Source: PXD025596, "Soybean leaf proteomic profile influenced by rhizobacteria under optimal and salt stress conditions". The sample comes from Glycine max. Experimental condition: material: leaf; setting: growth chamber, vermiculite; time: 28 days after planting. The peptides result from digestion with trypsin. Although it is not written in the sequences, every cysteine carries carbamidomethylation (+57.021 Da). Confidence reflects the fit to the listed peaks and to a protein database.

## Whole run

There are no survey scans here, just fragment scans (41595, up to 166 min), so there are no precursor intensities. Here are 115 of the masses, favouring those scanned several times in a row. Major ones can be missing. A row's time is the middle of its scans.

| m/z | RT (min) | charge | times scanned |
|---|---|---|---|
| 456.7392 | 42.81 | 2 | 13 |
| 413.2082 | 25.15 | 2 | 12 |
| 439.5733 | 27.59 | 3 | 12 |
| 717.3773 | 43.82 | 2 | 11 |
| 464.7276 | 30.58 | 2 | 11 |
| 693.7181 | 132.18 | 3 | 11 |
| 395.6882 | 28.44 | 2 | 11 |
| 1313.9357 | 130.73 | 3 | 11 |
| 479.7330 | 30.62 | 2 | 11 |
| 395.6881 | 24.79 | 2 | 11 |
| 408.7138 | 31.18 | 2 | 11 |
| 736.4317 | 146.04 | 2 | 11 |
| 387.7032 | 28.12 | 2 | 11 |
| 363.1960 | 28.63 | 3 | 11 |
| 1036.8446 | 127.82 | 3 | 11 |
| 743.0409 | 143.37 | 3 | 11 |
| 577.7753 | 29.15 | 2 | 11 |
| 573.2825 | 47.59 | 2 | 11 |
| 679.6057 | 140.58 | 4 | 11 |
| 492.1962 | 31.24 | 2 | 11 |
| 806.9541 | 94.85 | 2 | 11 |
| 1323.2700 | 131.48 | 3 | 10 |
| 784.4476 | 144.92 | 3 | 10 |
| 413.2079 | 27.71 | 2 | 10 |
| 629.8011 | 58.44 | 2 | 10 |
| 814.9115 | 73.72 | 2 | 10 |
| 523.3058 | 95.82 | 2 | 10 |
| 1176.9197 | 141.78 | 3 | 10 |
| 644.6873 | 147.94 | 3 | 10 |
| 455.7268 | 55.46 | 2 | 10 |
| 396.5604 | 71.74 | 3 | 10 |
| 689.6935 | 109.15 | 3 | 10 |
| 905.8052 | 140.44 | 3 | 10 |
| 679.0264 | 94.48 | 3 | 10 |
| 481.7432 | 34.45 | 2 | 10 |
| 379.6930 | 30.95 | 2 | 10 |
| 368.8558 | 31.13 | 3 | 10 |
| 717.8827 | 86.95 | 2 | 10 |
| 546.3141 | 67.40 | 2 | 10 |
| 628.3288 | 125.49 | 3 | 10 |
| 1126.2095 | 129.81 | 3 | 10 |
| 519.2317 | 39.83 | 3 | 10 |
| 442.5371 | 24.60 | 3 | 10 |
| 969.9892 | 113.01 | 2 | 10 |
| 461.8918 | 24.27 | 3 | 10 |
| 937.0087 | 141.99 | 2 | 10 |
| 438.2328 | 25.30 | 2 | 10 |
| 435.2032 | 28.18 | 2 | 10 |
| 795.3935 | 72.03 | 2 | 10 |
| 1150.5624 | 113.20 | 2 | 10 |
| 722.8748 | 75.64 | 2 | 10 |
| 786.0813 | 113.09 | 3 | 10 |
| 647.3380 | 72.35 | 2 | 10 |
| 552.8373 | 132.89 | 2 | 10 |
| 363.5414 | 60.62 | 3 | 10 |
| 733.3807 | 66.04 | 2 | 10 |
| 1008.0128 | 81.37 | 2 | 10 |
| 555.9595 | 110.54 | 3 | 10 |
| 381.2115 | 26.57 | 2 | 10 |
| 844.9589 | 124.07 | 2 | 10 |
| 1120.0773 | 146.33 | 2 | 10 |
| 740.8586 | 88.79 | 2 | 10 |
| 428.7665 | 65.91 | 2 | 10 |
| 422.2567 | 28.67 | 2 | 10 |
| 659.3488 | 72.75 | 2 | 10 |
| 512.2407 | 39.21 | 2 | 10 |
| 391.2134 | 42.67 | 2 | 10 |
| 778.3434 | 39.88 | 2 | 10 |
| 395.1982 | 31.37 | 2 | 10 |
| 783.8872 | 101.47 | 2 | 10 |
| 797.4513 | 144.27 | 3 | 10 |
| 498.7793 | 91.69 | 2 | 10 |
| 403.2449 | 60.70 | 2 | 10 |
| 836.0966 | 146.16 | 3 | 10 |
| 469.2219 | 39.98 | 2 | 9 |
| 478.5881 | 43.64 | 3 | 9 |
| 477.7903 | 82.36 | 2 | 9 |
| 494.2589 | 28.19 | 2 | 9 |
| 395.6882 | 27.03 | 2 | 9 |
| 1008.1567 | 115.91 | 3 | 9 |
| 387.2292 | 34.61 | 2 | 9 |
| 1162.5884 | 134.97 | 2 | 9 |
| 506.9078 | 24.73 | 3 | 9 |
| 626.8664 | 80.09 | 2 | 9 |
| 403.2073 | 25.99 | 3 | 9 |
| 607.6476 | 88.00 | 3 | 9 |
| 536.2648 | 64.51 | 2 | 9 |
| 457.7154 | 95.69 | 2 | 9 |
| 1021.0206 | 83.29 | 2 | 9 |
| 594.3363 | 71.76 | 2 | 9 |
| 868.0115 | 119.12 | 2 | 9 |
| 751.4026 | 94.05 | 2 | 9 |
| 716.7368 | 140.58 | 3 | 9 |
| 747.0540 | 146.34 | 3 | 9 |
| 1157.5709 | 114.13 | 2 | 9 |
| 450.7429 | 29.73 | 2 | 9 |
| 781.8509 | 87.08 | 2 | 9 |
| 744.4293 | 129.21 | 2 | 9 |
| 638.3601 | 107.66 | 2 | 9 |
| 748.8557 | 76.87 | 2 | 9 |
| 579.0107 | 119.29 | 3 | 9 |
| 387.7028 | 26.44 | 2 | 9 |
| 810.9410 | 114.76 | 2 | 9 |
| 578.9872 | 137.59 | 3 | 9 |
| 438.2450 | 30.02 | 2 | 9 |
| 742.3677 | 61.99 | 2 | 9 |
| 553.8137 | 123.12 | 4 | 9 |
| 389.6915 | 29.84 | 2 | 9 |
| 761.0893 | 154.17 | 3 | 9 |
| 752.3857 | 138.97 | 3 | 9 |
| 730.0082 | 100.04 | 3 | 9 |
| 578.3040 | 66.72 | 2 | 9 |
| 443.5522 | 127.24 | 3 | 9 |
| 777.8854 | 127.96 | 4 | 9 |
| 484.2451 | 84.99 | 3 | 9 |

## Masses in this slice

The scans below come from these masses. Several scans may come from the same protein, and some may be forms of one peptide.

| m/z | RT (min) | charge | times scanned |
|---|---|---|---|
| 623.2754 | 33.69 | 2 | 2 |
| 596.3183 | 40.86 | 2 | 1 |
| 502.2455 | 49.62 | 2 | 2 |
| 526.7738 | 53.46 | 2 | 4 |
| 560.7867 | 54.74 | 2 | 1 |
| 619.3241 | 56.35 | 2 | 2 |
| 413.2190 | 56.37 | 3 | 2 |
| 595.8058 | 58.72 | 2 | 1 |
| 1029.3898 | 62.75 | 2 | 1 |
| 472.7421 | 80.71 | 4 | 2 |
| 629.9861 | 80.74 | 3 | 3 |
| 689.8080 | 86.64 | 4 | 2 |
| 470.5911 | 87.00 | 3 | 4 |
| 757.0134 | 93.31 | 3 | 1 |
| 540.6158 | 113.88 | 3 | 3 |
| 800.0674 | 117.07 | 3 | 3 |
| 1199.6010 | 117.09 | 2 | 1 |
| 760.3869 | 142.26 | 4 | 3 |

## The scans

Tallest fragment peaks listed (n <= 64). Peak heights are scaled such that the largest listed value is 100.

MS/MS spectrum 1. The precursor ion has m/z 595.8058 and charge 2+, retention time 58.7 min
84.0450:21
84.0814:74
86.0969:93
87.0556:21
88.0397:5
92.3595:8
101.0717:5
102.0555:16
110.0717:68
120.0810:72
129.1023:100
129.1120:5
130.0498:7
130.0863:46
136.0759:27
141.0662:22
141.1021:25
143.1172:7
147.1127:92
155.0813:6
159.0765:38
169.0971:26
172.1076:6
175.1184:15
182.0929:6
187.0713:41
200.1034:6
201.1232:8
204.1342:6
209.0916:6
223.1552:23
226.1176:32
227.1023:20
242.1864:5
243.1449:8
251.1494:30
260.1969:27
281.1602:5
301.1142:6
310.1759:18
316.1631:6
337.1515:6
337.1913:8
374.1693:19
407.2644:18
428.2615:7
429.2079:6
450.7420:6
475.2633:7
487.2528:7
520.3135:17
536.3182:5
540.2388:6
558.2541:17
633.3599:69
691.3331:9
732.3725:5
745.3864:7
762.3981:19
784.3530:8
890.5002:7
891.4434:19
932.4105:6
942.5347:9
Best match: GENKEPEFLK [firm]
Assignments:
147.11  y1
260.20  y2
407.26  y3
633.36  y5
762.40  y6
890.50  y7
187.07  b2
301.11  b3
429.21  b4
558.25  b5
784.35  b7
129.10  y1-H2O
130.09  y1-NH3
242.19  y2-H2O
745.39  y6-NH3
540.24  b5-H2O
159.08  a2
209.09  EP-H2O internal
227.10  EP internal
243.14  NK internal
374.17  PEF internal
487.25  PEFL internal
84.05  Imm-E-H2O
84.08  Imm-K-NH3
86.10  Imm-L/I
87.06  Imm-N
102.06  Imm-E
120.08  Imm-F

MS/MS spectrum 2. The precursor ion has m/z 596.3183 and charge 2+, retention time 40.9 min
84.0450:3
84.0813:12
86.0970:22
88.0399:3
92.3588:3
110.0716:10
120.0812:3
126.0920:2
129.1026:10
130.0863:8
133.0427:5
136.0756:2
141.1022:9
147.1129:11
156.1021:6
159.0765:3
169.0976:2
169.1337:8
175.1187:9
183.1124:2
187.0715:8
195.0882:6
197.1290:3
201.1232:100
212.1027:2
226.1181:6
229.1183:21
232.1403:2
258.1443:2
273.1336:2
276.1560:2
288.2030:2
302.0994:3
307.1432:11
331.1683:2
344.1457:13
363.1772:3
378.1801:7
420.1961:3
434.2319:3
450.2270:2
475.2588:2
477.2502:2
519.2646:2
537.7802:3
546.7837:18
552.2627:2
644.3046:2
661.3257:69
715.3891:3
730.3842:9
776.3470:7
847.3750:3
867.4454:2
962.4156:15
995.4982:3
Best match: VPAGHGPVVACK [firm]
Assignments:
147.11  y1
307.14  y2
378.18  y3
477.25  y4
730.38  y7
867.45  y8
434.23  y8²⁺
995.50  y10
546.78  y11²⁺
197.13  b2
519.26  b6
715.39  b8
129.10  y1-H2O
130.09  y1-NH3
169.13  a2
226.12  PAG internal
363.18  PAGH internal
420.20  PAGHG internal
84.08  Imm-K-NH3
110.07  Imm-H
133.04  Imm-C(cam)
Probably co-isolated: DIDADPNSSTR, 2+, precursor 595.77. Ions: y1 175.12, b2 229.12, b3 344.15, y4 450.23, y6 661.33, y7 776.35, y9 962.42

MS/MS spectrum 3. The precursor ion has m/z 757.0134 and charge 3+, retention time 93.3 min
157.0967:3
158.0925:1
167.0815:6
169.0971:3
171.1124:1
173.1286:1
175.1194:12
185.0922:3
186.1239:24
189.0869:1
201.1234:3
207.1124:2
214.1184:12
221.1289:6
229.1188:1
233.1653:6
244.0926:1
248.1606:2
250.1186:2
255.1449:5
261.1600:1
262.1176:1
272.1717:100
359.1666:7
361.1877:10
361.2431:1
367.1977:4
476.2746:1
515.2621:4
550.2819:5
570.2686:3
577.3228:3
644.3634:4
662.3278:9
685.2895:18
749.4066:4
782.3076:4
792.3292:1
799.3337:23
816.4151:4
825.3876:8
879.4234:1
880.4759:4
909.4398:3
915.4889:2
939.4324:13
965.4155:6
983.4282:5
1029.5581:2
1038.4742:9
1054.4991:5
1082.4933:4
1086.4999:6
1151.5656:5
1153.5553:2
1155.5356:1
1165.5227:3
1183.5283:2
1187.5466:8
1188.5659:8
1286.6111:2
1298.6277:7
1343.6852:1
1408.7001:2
Best match: SRDPNDNPSVTFNYFQDPR [firm]
Assignments:
175.12  y1
272.17  y2
515.26  y4
662.33  y5
825.39  y6
939.43  y7
1086.50  y8
1187.55  y9
1286.61  y10
359.17  b3
570.27  b5
685.29  b6
799.33  b7
983.43  b9
1082.49  b10
1183.53  b11
158.09  y1-NH3
255.14  y2-NH3
782.31  b7-NH3
965.42  b9-H2O
1165.52  b11-H2O
1155.54  a11
157.10  PS-CO internal
167.08  PS-H2O internal
173.13  VT-CO internal
185.09  PS internal
201.12  VT internal
244.09  QD internal
262.12  FN internal

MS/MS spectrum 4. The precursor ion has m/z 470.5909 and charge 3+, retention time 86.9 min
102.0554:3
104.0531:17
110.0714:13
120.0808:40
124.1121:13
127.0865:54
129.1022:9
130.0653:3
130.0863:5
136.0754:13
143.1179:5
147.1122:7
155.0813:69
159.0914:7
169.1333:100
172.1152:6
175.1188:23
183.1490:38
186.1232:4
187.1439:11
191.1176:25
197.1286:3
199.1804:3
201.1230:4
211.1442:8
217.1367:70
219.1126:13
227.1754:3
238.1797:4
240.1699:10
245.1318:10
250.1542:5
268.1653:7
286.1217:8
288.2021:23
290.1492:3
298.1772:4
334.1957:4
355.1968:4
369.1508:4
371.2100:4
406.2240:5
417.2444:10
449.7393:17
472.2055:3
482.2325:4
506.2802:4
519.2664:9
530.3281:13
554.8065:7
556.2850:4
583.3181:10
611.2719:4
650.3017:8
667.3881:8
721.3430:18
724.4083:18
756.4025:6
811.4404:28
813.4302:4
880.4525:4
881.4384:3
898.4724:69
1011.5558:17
Best match: IMGPISSGHLELR [firm]
Assignments:
175.12  y1
288.20  y2
417.24  y3
530.33  y4
667.39  y5
334.20  y5²⁺
724.41  y6
811.44  y7
406.22  y7²⁺
898.47  y8
449.74  y8²⁺
1011.56  y9
506.28  y9²⁺
554.81  y10²⁺
583.32  y11²⁺
245.13  b2
881.44  y8-NH3
217.14  a2
127.09  GP-CO internal
155.08  GP internal
183.15  PI-CO internal
201.12  IS internal
211.14  PI internal
268.17  GPI internal
286.12  MGP internal
298.18  PIS internal
355.20  GPIS internal
369.15  SSGH internal
102.06  Imm-E
104.05  Imm-M
110.07  Imm-H

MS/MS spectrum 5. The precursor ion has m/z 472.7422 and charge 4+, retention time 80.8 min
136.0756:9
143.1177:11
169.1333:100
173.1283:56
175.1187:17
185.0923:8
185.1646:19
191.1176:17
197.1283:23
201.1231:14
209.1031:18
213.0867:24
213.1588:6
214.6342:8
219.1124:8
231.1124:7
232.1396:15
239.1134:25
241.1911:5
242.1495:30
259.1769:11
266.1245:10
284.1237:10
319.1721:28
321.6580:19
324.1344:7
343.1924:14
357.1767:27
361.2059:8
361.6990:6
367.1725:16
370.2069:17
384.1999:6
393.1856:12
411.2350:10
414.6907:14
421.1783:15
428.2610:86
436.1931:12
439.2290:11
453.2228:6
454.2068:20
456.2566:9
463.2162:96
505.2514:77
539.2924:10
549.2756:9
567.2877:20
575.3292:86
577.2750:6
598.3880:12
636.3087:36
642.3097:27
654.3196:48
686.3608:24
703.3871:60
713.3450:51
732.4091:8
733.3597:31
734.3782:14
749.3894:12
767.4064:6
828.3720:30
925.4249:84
Best match: SLTHQSIPVPDAHWSGR [firm]
Assignments:
175.12  y1
232.14  y2
319.17  y3
505.25  y4
642.31  y5
321.66  y5²⁺
713.35  y6
357.18  y6²⁺
828.37  y7
414.69  y7²⁺
925.42  y8
463.22  y8²⁺
201.12  b2
439.23  b4
567.29  b5
654.32  b6
767.41  b7
454.21  y8-H2O²⁺
549.28  b5-H2O
636.31  b6-H2O
749.39  b7-H2O
173.13  a2
411.24  a4
539.29  a5
169.13  PV-CO internal
185.09  PD-CO internal
197.13  PV internal
209.10  AH internal
213.09  PD internal
239.11  TH internal
266.12  HQ internal
284.12  PDA internal
367.17  THQ internal

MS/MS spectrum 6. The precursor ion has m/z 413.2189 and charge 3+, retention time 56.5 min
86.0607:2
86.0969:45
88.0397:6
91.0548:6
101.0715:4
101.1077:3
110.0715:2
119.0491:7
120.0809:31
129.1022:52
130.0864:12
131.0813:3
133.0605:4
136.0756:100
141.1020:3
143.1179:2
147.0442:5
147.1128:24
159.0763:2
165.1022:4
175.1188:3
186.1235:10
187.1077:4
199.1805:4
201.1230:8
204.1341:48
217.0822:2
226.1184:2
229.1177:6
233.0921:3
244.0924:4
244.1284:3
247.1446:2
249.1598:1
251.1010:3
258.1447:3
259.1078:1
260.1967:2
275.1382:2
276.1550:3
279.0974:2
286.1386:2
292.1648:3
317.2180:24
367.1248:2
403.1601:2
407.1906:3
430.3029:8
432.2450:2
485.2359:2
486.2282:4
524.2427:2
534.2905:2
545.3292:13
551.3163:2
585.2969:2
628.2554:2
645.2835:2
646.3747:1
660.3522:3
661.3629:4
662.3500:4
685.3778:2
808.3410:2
Best match: YKDQGTDLLGK [firm]
Assignments:
147.11  y1
204.13  y2
317.22  y3
430.30  y4
545.33  y5
646.37  y6
292.16  b2
407.19  b3
808.34  b7
129.10  y1-H2O
130.09  y1-NH3
186.12  y2-H2O
187.11  y2-NH3
275.14  b2-NH3
131.08  GT-CO internal
159.08  GT internal
201.12  DL-CO internal
217.08  TD internal
229.12  DL internal
244.09  DQ internal
244.13  KD internal
86.10  Imm-L/I
88.04  Imm-D
101.07  Imm-Q
101.11  Imm-K
136.08  Imm-Y

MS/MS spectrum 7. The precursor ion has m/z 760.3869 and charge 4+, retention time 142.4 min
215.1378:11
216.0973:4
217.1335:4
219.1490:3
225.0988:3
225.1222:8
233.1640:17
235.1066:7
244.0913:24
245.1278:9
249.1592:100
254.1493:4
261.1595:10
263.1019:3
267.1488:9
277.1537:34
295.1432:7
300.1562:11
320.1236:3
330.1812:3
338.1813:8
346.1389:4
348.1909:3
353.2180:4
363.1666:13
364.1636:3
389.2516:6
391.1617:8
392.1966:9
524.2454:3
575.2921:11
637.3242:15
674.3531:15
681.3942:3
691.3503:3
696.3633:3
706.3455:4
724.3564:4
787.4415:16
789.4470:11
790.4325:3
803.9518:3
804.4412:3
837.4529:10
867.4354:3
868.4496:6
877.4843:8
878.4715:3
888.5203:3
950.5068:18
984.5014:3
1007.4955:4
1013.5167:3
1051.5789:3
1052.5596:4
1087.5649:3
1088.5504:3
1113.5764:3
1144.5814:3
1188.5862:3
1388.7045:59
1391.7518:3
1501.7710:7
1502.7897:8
Best match: YLAGDFFSLADLSHLPFGHYLVNQTGR [good]
Assignments:
575.29  y5
674.35  y6
787.44  y7
950.51  y8
1087.56  y9
1144.58  y10
1388.70  y12
1501.77  y13
691.35  y25⁴⁺
277.15  b2
348.19  b3
637.32  y11-H2O²⁺
330.18  b3-H2O
249.16  a2
217.13  PF-CO internal
225.10  SH internal
235.11  FS internal
244.09  AGD internal
245.13  PF internal
263.10  DF internal
267.15  FF-CO internal
295.14  FF internal
300.16  LAD internal
320.12  GDF internal
338.18  LSH internal
391.16  AGDF internal

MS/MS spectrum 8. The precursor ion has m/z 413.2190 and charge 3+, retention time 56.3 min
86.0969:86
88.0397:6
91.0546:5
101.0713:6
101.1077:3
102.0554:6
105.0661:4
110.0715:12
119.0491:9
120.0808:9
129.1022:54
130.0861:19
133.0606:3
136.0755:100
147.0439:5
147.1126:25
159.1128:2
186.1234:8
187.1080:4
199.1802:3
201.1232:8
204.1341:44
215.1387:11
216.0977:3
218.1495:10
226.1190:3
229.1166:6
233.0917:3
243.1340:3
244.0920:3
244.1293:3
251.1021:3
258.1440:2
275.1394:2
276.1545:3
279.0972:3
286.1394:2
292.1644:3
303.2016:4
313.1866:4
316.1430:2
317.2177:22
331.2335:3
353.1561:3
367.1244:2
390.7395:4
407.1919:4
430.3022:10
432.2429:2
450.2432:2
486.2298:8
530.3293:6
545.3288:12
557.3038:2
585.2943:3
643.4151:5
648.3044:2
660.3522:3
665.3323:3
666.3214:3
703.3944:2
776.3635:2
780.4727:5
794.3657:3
Same precursor as scan 6 and at about the same time. The peaks in common include scan 6's b2, b3, y1, y2, y3, y4 and y5.
Best match: YKDQGTDLLGK [firm]
Assignments:
147.11  y1
204.13  y2
317.22  y3
159.11  y3²⁺
430.30  y4
545.33  y5
703.39  y7
292.16  b2
407.19  b3
129.10  y1-H2O
130.09  y1-NH3
186.12  y2-H2O
187.11  y2-NH3
275.14  b2-NH3
201.12  DL-CO internal
216.10  DQ-CO internal
229.12  DL internal
244.09  DQ internal
244.13  KD internal
86.10  Imm-L/I
88.04  Imm-D
101.07  Imm-Q
101.11  Imm-K
136.08  Imm-Y
Probably co-isolated: LESQHLAQIAK, 3+, precursor 413.23. Ions: y2 218.15, b2 243.13, y3 331.23, y5 530.33, y6 643.42, y7 780.47

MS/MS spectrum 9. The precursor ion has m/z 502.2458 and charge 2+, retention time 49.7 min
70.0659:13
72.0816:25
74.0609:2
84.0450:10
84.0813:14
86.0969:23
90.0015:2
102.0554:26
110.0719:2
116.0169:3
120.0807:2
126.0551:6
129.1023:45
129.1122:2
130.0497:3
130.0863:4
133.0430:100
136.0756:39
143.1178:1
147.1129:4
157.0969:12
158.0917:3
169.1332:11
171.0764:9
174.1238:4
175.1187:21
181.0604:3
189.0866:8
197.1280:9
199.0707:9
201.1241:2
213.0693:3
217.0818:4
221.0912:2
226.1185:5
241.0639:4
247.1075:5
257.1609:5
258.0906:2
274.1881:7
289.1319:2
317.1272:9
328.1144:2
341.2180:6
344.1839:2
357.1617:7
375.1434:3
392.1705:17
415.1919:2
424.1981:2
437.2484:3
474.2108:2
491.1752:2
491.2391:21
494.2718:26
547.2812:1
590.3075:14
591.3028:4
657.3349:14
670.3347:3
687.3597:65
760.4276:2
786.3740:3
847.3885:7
Best match: GVCPVVGCR [firm]
Assignments:
175.12  y1
392.17  y3
491.24  y4
590.31  y5
687.36  y6
344.18  y6²⁺
847.39  y7
424.20  y7²⁺
157.10  b2
317.13  b3
158.09  y1-NH3
375.14  y3-NH3
474.21  y4-NH3
670.33  y6-NH3
129.10  a2
289.13  a3
357.16  VCP internal
70.07  Imm-P
72.08  Imm-V
129.11  Imm-R
133.04  Imm-C(cam)
Probably co-isolated: ESEYGYVR, 2+, precursor 501.73. Ions: b2 217.08, y2 274.19, y3 437.25, y4 494.27, y5 657.33, y6 786.37

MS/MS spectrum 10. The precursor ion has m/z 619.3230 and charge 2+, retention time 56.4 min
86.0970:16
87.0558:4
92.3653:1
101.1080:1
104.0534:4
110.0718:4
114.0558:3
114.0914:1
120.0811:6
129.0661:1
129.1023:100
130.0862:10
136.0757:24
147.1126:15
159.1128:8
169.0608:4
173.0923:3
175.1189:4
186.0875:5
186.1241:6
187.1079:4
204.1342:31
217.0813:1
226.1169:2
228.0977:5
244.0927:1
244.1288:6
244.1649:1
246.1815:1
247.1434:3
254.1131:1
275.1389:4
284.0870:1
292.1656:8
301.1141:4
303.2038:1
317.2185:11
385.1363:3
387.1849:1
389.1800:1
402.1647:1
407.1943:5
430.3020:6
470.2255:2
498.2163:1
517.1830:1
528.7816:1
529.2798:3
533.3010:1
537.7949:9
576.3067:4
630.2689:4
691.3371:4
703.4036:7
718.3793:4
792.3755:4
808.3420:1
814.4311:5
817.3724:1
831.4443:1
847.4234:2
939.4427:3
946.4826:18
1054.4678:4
The same neutral mass as scan 6, at another charge and at about the same time. Shared peaks include scan 6's b2, b3, b7, y1, y2, y3 and y4.
Best match: YKDQGTDLLGK [firm]
Assignments:
147.11  y1
204.13  y2
317.22  y3
430.30  y4
703.40  y7
946.48  y9
537.79  y10²⁺
292.17  b2
407.19  b3
808.34  b7
129.10  y1-H2O
130.09  y1-NH3
186.12  y2-H2O
187.11  y2-NH3
814.43  y8-NH3
529.28  y10-NH3²⁺
275.14  b2-NH3
389.18  b3-H2O
186.09  QG internal
217.08  TD internal
244.09  DQ internal
244.13  KD internal
301.11  DQG internal
387.18  GTDL internal
402.16  DQGT internal
86.10  Imm-L/I
101.11  Imm-K
136.08  Imm-Y

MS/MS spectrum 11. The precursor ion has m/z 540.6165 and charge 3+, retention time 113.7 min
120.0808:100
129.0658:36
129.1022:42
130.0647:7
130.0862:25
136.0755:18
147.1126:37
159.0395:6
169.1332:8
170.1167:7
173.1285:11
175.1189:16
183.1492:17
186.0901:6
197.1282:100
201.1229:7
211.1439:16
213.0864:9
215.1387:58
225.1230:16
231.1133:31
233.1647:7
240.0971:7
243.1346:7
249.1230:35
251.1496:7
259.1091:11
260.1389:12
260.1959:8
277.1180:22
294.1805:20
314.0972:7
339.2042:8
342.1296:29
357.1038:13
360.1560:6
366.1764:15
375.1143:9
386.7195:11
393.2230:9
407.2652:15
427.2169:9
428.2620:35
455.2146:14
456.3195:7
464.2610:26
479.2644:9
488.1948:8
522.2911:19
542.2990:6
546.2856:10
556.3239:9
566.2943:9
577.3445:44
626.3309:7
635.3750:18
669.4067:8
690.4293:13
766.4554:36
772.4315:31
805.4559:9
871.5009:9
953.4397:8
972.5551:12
Best match: EIEFETVHIDLFK [firm]
Assignments:
147.11  y1
294.18  y2
407.27  y3
522.29  y4
635.38  y5
772.43  y6
386.72  y6²⁺
871.50  y7
972.56  y8
243.13  b2
129.10  y1-H2O
130.09  y1-NH3
542.30  y9-H2O²⁺
225.12  b2-H2O
215.14  a2
366.18  HID internal
120.08  Imm-F

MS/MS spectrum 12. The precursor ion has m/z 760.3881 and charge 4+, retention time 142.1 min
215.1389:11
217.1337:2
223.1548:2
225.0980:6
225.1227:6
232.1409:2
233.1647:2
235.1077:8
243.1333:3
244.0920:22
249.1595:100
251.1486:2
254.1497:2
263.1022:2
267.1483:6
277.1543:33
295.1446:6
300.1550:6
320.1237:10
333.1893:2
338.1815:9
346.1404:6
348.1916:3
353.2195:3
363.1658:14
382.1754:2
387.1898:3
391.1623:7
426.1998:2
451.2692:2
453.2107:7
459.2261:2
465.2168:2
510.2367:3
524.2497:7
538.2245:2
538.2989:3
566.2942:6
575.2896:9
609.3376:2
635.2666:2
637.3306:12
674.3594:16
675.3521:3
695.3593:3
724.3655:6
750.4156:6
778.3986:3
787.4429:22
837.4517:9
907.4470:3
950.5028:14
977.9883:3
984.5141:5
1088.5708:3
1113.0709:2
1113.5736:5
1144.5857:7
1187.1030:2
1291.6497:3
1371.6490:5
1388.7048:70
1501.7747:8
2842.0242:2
Same precursor as scan 7 and at about the same time. The peaks in common include that scan's b3, y5, y6, y7, y8, y10, y12 and y13.
Best match: YLAGDFFSLADLSHLPFGHYLVNQTGR [firm]
Assignments:
232.14  y2
333.19  y3
575.29  y5
674.36  y6
787.44  y7
950.50  y8
1144.59  y10
1291.65  y11
1388.70  y12
1501.77  y13
1113.07  y20²⁺
277.15  b2
348.19  b3
637.33  y11-H2O²⁺
249.16  a2
223.15  HL-CO internal
225.10  SH internal
235.11  FS internal
244.09  AGD internal
251.15  HL internal
263.10  DF internal
267.15  FF-CO internal
295.14  FF internal
300.16  LAD internal
320.12  GDF internal
338.18  LSH internal
382.18  FFS internal
387.19  SLAD internal
391.16  AGDF internal
451.27  LSHL internal
453.21  DLSH internal
1113.57  y20²⁺ iso1

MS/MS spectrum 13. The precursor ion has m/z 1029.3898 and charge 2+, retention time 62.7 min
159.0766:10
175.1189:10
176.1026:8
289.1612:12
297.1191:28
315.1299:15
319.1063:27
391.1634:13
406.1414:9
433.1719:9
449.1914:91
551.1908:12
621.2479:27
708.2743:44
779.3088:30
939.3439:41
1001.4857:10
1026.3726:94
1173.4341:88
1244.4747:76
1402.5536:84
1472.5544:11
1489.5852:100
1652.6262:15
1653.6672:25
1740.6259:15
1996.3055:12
Best match: TGCSYSGTAFSCASGDCGGR [firm]
Assignments:
175.12  y1
289.16  y3
449.19  y4
621.25  y6
708.27  y7
779.31  y8
939.34  y9
1026.37  y10
1173.43  y11
1244.47  y12
1402.55  y14
1489.59  y15
1652.63  y16
159.08  b2
319.11  b3
406.14  b4
1472.55  y15-NH3
551.19  b5-H2O

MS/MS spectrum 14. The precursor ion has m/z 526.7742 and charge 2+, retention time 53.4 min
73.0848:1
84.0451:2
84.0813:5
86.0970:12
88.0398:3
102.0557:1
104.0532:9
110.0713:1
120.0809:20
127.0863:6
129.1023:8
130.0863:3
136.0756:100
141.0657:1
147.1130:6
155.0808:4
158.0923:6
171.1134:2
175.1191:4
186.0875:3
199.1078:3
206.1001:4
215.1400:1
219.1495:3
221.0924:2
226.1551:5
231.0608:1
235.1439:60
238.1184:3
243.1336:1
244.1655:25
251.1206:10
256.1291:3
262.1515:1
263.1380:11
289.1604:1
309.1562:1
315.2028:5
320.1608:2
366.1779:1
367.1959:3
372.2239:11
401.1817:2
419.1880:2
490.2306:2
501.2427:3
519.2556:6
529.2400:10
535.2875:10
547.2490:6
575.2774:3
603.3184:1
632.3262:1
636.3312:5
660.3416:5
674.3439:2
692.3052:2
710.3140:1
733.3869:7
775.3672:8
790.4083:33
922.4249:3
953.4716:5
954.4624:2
Best match: VYGPTYGAPK [firm]
Assignments:
147.11  y1
244.17  y2
315.20  y3
372.22  y4
535.29  y5
636.33  y6
733.39  y7
367.20  y7²⁺
790.41  y8
953.47  y9
263.14  b2
320.16  b3
129.10  y1-H2O
130.09  y1-NH3
226.16  y2-H2O
235.14  a2
127.09  GP-CO internal
155.08  GP internal
171.11  PT-CO internal
199.11  PT internal
221.09  YG internal
238.12  GPT-H2O internal
256.13  GPT internal
490.23  PTYGA internal
84.08  Imm-K-NH3
136.08  Imm-Y
Probably co-isolated: MFDGSQVGGR, 2+, precursor 527.24. Ions: y1 175.12, y3 289.16, y6 603.32, y7 660.34, y8 775.37

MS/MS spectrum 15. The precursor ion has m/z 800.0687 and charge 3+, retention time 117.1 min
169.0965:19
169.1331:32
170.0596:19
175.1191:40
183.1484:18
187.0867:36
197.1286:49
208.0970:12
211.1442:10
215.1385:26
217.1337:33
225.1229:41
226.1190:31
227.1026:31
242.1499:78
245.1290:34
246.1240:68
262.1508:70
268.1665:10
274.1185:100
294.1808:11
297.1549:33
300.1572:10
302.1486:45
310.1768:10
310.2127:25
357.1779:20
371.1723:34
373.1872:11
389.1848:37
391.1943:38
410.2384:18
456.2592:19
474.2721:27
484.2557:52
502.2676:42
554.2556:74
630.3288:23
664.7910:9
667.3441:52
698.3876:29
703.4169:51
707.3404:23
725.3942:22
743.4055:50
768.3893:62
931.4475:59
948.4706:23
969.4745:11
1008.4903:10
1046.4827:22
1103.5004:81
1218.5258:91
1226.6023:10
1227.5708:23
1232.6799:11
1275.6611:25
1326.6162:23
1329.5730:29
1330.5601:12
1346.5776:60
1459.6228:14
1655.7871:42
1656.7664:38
Best match: LQPFGSLPVIQDGDYTLYESR [firm]
Assignments:
175.12  y1
262.15  y2
391.19  y3
554.26  y4
667.34  y5
768.39  y6
931.45  y7
1046.48  y8
1103.50  y9
1218.53  y10
1346.58  y11
1655.79  y14
242.15  b2
630.33  b6
743.41  b7
245.13  y2-NH3
373.19  y3-H2O
1329.57  y11-NH3
664.79  y11-H2O²⁺
225.12  b2-NH3
725.39  b7-H2O
169.13  PV-CO internal
183.15  LP-CO internal
197.13  PV internal
211.14  LP internal
215.14  TL internal
226.12  QP internal
302.15  PFG internal
310.21  LPV internal
357.18  IQD internal
389.18  PFGS internal
502.27  PFGSL internal

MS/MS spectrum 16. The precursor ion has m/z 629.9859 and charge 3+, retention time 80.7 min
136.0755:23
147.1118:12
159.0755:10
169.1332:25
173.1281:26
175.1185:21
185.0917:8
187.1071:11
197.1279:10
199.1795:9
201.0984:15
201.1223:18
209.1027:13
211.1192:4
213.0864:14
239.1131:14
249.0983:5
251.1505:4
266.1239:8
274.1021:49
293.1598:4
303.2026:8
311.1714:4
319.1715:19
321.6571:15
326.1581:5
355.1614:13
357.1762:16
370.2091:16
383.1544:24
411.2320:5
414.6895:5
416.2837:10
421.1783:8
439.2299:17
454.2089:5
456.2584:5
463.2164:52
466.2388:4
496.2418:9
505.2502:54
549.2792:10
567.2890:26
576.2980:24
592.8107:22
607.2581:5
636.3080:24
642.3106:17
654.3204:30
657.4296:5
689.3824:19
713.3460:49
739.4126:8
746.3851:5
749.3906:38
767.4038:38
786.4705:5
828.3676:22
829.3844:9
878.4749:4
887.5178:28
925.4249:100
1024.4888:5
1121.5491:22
The same neutral mass as scan 5, at another charge and at about the same time. The peaks in common include that scan's y5, y5²⁺, y6, y6²⁺, y7, y7²⁺, y8 and y8²⁺.
Best match: SLTHQSIPVPDAHWSGR [firm]
Assignments:
175.12  y1
319.17  y3
505.25  y4
642.31  y5
321.66  y5²⁺
713.35  y6
357.18  y6²⁺
828.37  y7
414.69  y7²⁺
925.42  y8
463.22  y8²⁺
1024.49  y9
1121.55  y10
201.12  b2
439.23  b4
567.29  b5
654.32  b6
767.40  b7
454.21  y8-H2O²⁺
549.28  b5-H2O
636.31  b6-H2O
749.39  b7-H2O
173.13  a2
411.23  a4
739.41  a7
169.13  PV-CO internal
185.09  PD-CO internal
197.13  PV internal
209.10  AH internal
211.12  TH-CO internal
213.09  PD internal
239.11  TH internal
266.12  HQ internal
466.24  HQSI internal
607.26  PDAHW internal

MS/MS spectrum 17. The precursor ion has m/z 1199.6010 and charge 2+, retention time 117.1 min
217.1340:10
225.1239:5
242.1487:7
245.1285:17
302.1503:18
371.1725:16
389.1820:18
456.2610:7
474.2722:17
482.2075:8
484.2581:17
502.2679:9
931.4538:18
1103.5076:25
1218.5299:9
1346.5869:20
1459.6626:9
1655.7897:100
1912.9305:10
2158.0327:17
Same neutral mass as scan 15, at another charge and at about the same time. Recurring here: scan 15's b2, y7, y9, y10, y11 and y14.
Best match: LQPFGSLPVIQDGDYTLYESR [good]
Assignments:
931.45  y7
1103.51  y9
1218.53  y10
1346.59  y11
1459.66  y12
1655.79  y14
1912.93  y17
242.15  b2
225.12  b2-NH3
217.13  PF-CO internal
245.13  PF internal
302.15  PFG internal
389.18  PFGS internal
502.27  PFGSL internal

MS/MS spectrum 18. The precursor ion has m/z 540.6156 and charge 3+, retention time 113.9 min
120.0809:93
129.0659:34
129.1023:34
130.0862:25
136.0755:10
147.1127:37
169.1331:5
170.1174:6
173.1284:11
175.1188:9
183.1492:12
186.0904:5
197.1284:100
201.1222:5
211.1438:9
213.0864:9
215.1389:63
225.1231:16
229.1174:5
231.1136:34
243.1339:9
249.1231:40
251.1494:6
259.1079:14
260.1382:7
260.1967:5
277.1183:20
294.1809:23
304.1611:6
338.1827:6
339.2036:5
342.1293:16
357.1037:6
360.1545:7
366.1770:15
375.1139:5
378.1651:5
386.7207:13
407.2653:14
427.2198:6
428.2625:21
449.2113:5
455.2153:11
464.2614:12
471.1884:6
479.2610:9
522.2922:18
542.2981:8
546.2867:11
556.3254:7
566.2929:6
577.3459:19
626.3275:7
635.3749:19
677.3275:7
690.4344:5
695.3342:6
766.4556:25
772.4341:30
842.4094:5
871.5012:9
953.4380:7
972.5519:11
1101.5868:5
Same precursor as scan 11 and at about the same time. The peaks in common include that scan's y2, y3, y4, y5, y6, y6²⁺, y7 and y8.
Best match: EIEFETVHIDLFK [firm]
Assignments:
147.11  y1
294.18  y2
407.27  y3
522.29  y4
635.37  y5
772.43  y6
386.72  y6²⁺
871.50  y7
972.55  y8
1101.59  y9
243.13  b2
129.10  y1-H2O
130.09  y1-NH3
542.30  y9-H2O²⁺
225.12  b2-H2O
215.14  a2
338.18  TVH internal
360.15  FET-H2O internal
366.18  HID internal
378.17  FET internal
479.26  HIDL internal
120.08  Imm-F

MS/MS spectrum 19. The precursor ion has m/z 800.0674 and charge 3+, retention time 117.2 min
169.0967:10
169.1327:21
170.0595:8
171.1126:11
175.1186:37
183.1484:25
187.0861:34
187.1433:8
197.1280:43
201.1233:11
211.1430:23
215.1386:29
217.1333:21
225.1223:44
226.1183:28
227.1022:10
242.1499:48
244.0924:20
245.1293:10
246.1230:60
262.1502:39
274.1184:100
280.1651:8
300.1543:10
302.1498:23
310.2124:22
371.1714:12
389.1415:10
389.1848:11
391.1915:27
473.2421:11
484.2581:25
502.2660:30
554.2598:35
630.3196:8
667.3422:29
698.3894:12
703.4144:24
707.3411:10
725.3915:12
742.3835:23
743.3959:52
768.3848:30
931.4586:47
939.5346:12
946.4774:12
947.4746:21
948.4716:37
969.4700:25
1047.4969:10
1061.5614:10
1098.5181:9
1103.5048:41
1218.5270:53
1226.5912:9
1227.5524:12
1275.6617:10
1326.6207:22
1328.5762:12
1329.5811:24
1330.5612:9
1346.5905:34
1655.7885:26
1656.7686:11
Same precursor as scan 15 and at about the same time. Shared peaks include scan 15's y4, y5, y6, y7, y9, y10, y11 and y14.
Best match: LQPFGSLPVIQDGDYTLYESR [firm]
Assignments:
175.12  y1
262.15  y2
391.19  y3
554.26  y4
667.34  y5
768.38  y6
931.46  y7
1103.50  y9
1218.53  y10
1346.59  y11
1655.79  y14
242.15  b2
630.32  b6
743.40  b7
939.53  b9
245.13  y2-NH3
1328.58  y11-H2O
1329.58  y11-NH3
948.47  y17-NH3²⁺
225.12  b2-NH3
725.39  b7-H2O
169.13  PV-CO internal
183.15  LP-CO internal
187.14  TL-CO internal
197.13  PV internal
201.12  SL internal
211.14  LP internal
215.14  TL internal
226.12  QP internal
244.09  QD internal
302.15  PFG internal
310.21  LPV internal
389.18  PFGS internal
502.27  PFGSL internal

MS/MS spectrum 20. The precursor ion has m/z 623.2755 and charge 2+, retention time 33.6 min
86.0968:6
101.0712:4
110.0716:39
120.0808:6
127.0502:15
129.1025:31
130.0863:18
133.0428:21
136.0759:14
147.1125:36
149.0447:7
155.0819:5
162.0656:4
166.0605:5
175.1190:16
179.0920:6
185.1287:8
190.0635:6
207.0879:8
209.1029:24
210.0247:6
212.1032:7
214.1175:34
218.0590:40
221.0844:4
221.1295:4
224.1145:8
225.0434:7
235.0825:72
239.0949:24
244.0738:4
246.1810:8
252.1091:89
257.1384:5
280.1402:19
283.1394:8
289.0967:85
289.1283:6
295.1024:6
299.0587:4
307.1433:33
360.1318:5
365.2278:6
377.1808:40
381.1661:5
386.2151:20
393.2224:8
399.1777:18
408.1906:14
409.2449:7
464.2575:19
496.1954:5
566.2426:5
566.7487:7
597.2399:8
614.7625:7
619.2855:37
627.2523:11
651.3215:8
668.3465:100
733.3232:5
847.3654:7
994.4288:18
Best match: NHFNNPNTCK [firm]
Assignments:
147.11  y1
307.14  y2
408.19  y3
619.29  y5
733.32  y6
847.37  y7
994.43  y8
566.24  y9²⁺
252.11  b2
399.18  b3
627.25  b5
129.10  y1-H2O
130.09  y1-NH3
235.08  b2-NH3
381.17  b3-H2O
496.20  b4-NH3
224.11  a2
614.76  precursor-NH3²⁺
110.07  Imm-H
120.08  Imm-F
133.04  Imm-C(cam)
566.75  y9²⁺ iso1

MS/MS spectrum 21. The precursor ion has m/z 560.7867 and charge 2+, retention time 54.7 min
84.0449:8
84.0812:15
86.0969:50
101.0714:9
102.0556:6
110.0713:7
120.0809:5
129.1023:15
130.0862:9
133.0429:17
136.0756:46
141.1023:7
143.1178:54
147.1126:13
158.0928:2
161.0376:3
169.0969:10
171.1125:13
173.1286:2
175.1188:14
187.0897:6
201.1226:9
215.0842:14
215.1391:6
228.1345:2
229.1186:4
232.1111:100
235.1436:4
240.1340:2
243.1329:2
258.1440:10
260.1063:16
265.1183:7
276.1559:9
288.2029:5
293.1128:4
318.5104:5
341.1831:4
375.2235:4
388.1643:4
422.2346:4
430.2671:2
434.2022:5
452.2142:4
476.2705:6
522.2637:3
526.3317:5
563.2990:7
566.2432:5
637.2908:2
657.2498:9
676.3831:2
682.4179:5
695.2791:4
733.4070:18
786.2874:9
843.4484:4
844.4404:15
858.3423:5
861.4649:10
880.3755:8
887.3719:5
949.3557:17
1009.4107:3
Best match: CVQGLSTVEK [firm]
Assignments:
147.11  y1
276.16  y2
375.22  y3
476.27  y4
563.30  y5
676.38  y6
733.41  y7
861.46  y8
260.11  b2
388.16  b3
129.10  y1-H2O
130.09  y1-NH3
258.14  y2-H2O
843.45  y8-H2O
844.44  y8-NH3
422.23  y8-H2O²⁺
133.04  a1
232.11  a2
143.12  GL-CO internal
171.11  GL internal
173.13  LS-CO internal
201.12  LS internal
228.13  VQ internal
229.12  VE internal
84.04  Imm-E-H2O
84.08  Imm-K-NH3
86.10  Imm-L/I
101.07  Imm-Q
102.06  Imm-E

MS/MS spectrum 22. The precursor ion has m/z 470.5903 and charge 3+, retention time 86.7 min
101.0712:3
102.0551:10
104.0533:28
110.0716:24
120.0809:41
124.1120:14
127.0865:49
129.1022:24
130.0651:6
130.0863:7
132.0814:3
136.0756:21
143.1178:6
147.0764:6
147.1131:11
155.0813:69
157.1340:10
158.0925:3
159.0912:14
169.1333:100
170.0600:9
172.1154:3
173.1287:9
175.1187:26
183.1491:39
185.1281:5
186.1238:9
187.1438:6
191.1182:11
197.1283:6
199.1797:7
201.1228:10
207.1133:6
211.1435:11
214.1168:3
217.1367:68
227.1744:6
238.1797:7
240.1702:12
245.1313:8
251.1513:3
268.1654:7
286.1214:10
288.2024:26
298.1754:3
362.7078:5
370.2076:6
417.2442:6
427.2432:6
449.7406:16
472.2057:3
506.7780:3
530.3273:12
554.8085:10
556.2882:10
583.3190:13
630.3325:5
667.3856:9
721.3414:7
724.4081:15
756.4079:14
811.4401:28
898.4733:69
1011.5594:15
The same precursor as scan 4 and at about the same time. The peaks in common include scan 4's y5, y6, y7, y8, y8²⁺, y9, y10²⁺ and y11²⁺.
Best match: IMGPISSGHLELR [firm]
Assignments:
175.12  y1
288.20  y2
417.24  y3
530.33  y4
667.39  y5
724.41  y6
362.71  y6²⁺
811.44  y7
898.47  y8
449.74  y8²⁺
1011.56  y9
554.81  y10²⁺
370.21  y10³⁺
583.32  y11²⁺
245.13  b2
158.09  y1-NH3
217.14  a2
268.17  GPI internal
286.12  MGP internal
298.18  PIS internal
102.06  Imm-E
104.05  Imm-M
110.07  Imm-H

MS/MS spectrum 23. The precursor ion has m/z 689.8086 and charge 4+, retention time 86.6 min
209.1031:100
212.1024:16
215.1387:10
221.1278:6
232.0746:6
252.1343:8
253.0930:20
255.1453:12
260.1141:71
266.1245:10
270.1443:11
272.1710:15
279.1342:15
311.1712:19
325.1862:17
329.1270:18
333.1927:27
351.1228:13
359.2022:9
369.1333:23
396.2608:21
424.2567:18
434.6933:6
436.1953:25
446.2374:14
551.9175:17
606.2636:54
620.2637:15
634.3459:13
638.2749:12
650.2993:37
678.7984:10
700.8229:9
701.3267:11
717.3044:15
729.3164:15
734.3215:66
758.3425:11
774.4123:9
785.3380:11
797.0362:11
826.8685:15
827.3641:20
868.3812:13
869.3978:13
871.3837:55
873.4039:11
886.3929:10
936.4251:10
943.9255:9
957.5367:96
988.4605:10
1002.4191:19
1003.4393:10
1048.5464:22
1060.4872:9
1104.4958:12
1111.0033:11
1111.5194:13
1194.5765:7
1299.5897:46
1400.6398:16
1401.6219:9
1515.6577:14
Best match: HACPATFTFAHDTPSLMHQCSSPR [firm]
Assignments:
272.17  y2
359.20  y3
446.24  y4
606.26  y5
734.32  y6
871.38  y7
436.20  y7²⁺
1002.42  y8
1299.59  y11
650.30  y11²⁺
1400.64  y12
700.82  y12²⁺
1515.66  y13
758.34  y13²⁺
826.87  y14²⁺
209.10  b2
369.13  b3
638.27  b6
785.34  b7
886.39  b8
1104.50  b10
678.80  b12²⁺
729.32  b13²⁺
255.15  y2-NH3
717.30  y6-NH3
351.12  b3-H2O
260.11  b5-H2O²⁺
620.26  b6-H2O
868.38  b8-H2O
434.69  b8-H2O²⁺
232.07  AC internal
252.13  PAT-H2O internal
253.09  HD internal
266.12  HQ internal
270.14  PAT internal
329.13  ACP internal
701.33  y12²⁺ iso1
827.36  y14²⁺ iso1

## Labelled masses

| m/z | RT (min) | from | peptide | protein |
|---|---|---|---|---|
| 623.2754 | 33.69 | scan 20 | NHFNNPNTCK | Osmotin-like protein (I1LQR8) |
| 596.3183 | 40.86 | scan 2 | VPAGHGPVVACK | Osmotin-like protein (I1LQR8) |
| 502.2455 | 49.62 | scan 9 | GVCPVVGCR | Osmotin-like protein (I1LQR8) |
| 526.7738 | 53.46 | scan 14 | VYGPTYGAPK | GSTF13 |
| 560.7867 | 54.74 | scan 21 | CVQGLSTVEK | Glucose-methanol-choline oxidoreductase N-terminal domain-containing protein (I1K0E1) |
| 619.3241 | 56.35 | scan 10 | YKDQGTDLLGK | GSTF13 |
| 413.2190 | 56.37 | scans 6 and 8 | YKDQGTDLLGK | GSTF13 |
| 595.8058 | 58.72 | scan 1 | GENKEPEFLK | GSTF13 |
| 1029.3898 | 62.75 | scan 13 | TGCSYSGTAFSCASGDCGGR | Osmotin-like protein (I1LQR8) |
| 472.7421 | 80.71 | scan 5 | SLTHQSIPVPDAHWSGR | Osmotin-like protein (I1LQR8) |
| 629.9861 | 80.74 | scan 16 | SLTHQSIPVPDAHWSGR | Osmotin-like protein (I1LQR8) |
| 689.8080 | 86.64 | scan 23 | HACPATFTFAHDTPSLMHQCSSPR | Osmotin-like protein (I1LQR8) |
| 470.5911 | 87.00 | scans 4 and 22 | IMGPISSGHLELR | Glucose-methanol-choline oxidoreductase N-terminal domain-containing protein (I1K0E1) |
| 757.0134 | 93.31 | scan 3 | SRDPNDNPSVTFNYFQDPR | Glucose-methanol-choline oxidoreductase N-terminal domain-containing protein (I1K0E1) |
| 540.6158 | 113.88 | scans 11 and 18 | EIEFETVHIDLFK | GSTF13 |
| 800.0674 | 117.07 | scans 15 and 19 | LQPFGSLPVIQDGDYTLYESR | GSTF13 |
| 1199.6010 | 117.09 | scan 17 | LQPFGSLPVIQDGDYTLYESR | GSTF13 |
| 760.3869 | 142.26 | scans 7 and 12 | YLAGDFFSLADLSHLPFGHYLVNQTGR | GSTF13 |

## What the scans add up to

- Scans 1, 6, 7, 8, 10, 11, 12, 14, 15, 17, 18 and 19: 6 peptides of glutathione transferase (GSTF13, I1N104). These scans cover residues 5-14, 24-67, 77-87 and 155-181 of its 215 residues.
- Scans 2, 5, 9, 13, 16, 20 and 23: 6 peptides of Osmotin-like protein (LOC100818233, I1LQR8). These scans cover residues 59-75, 80-99, 149-157, 172-183, 198-207 and 217-240 of its 248 residues.
- Scans 3, 4, 21 and 22: 3 peptides of Glucose-methanol-choline oxidoreductase N-terminal domain-containing protein (LOC100796752, I1K0E1). These scans cover residues 411-442 and 447-456 of its 581 residues.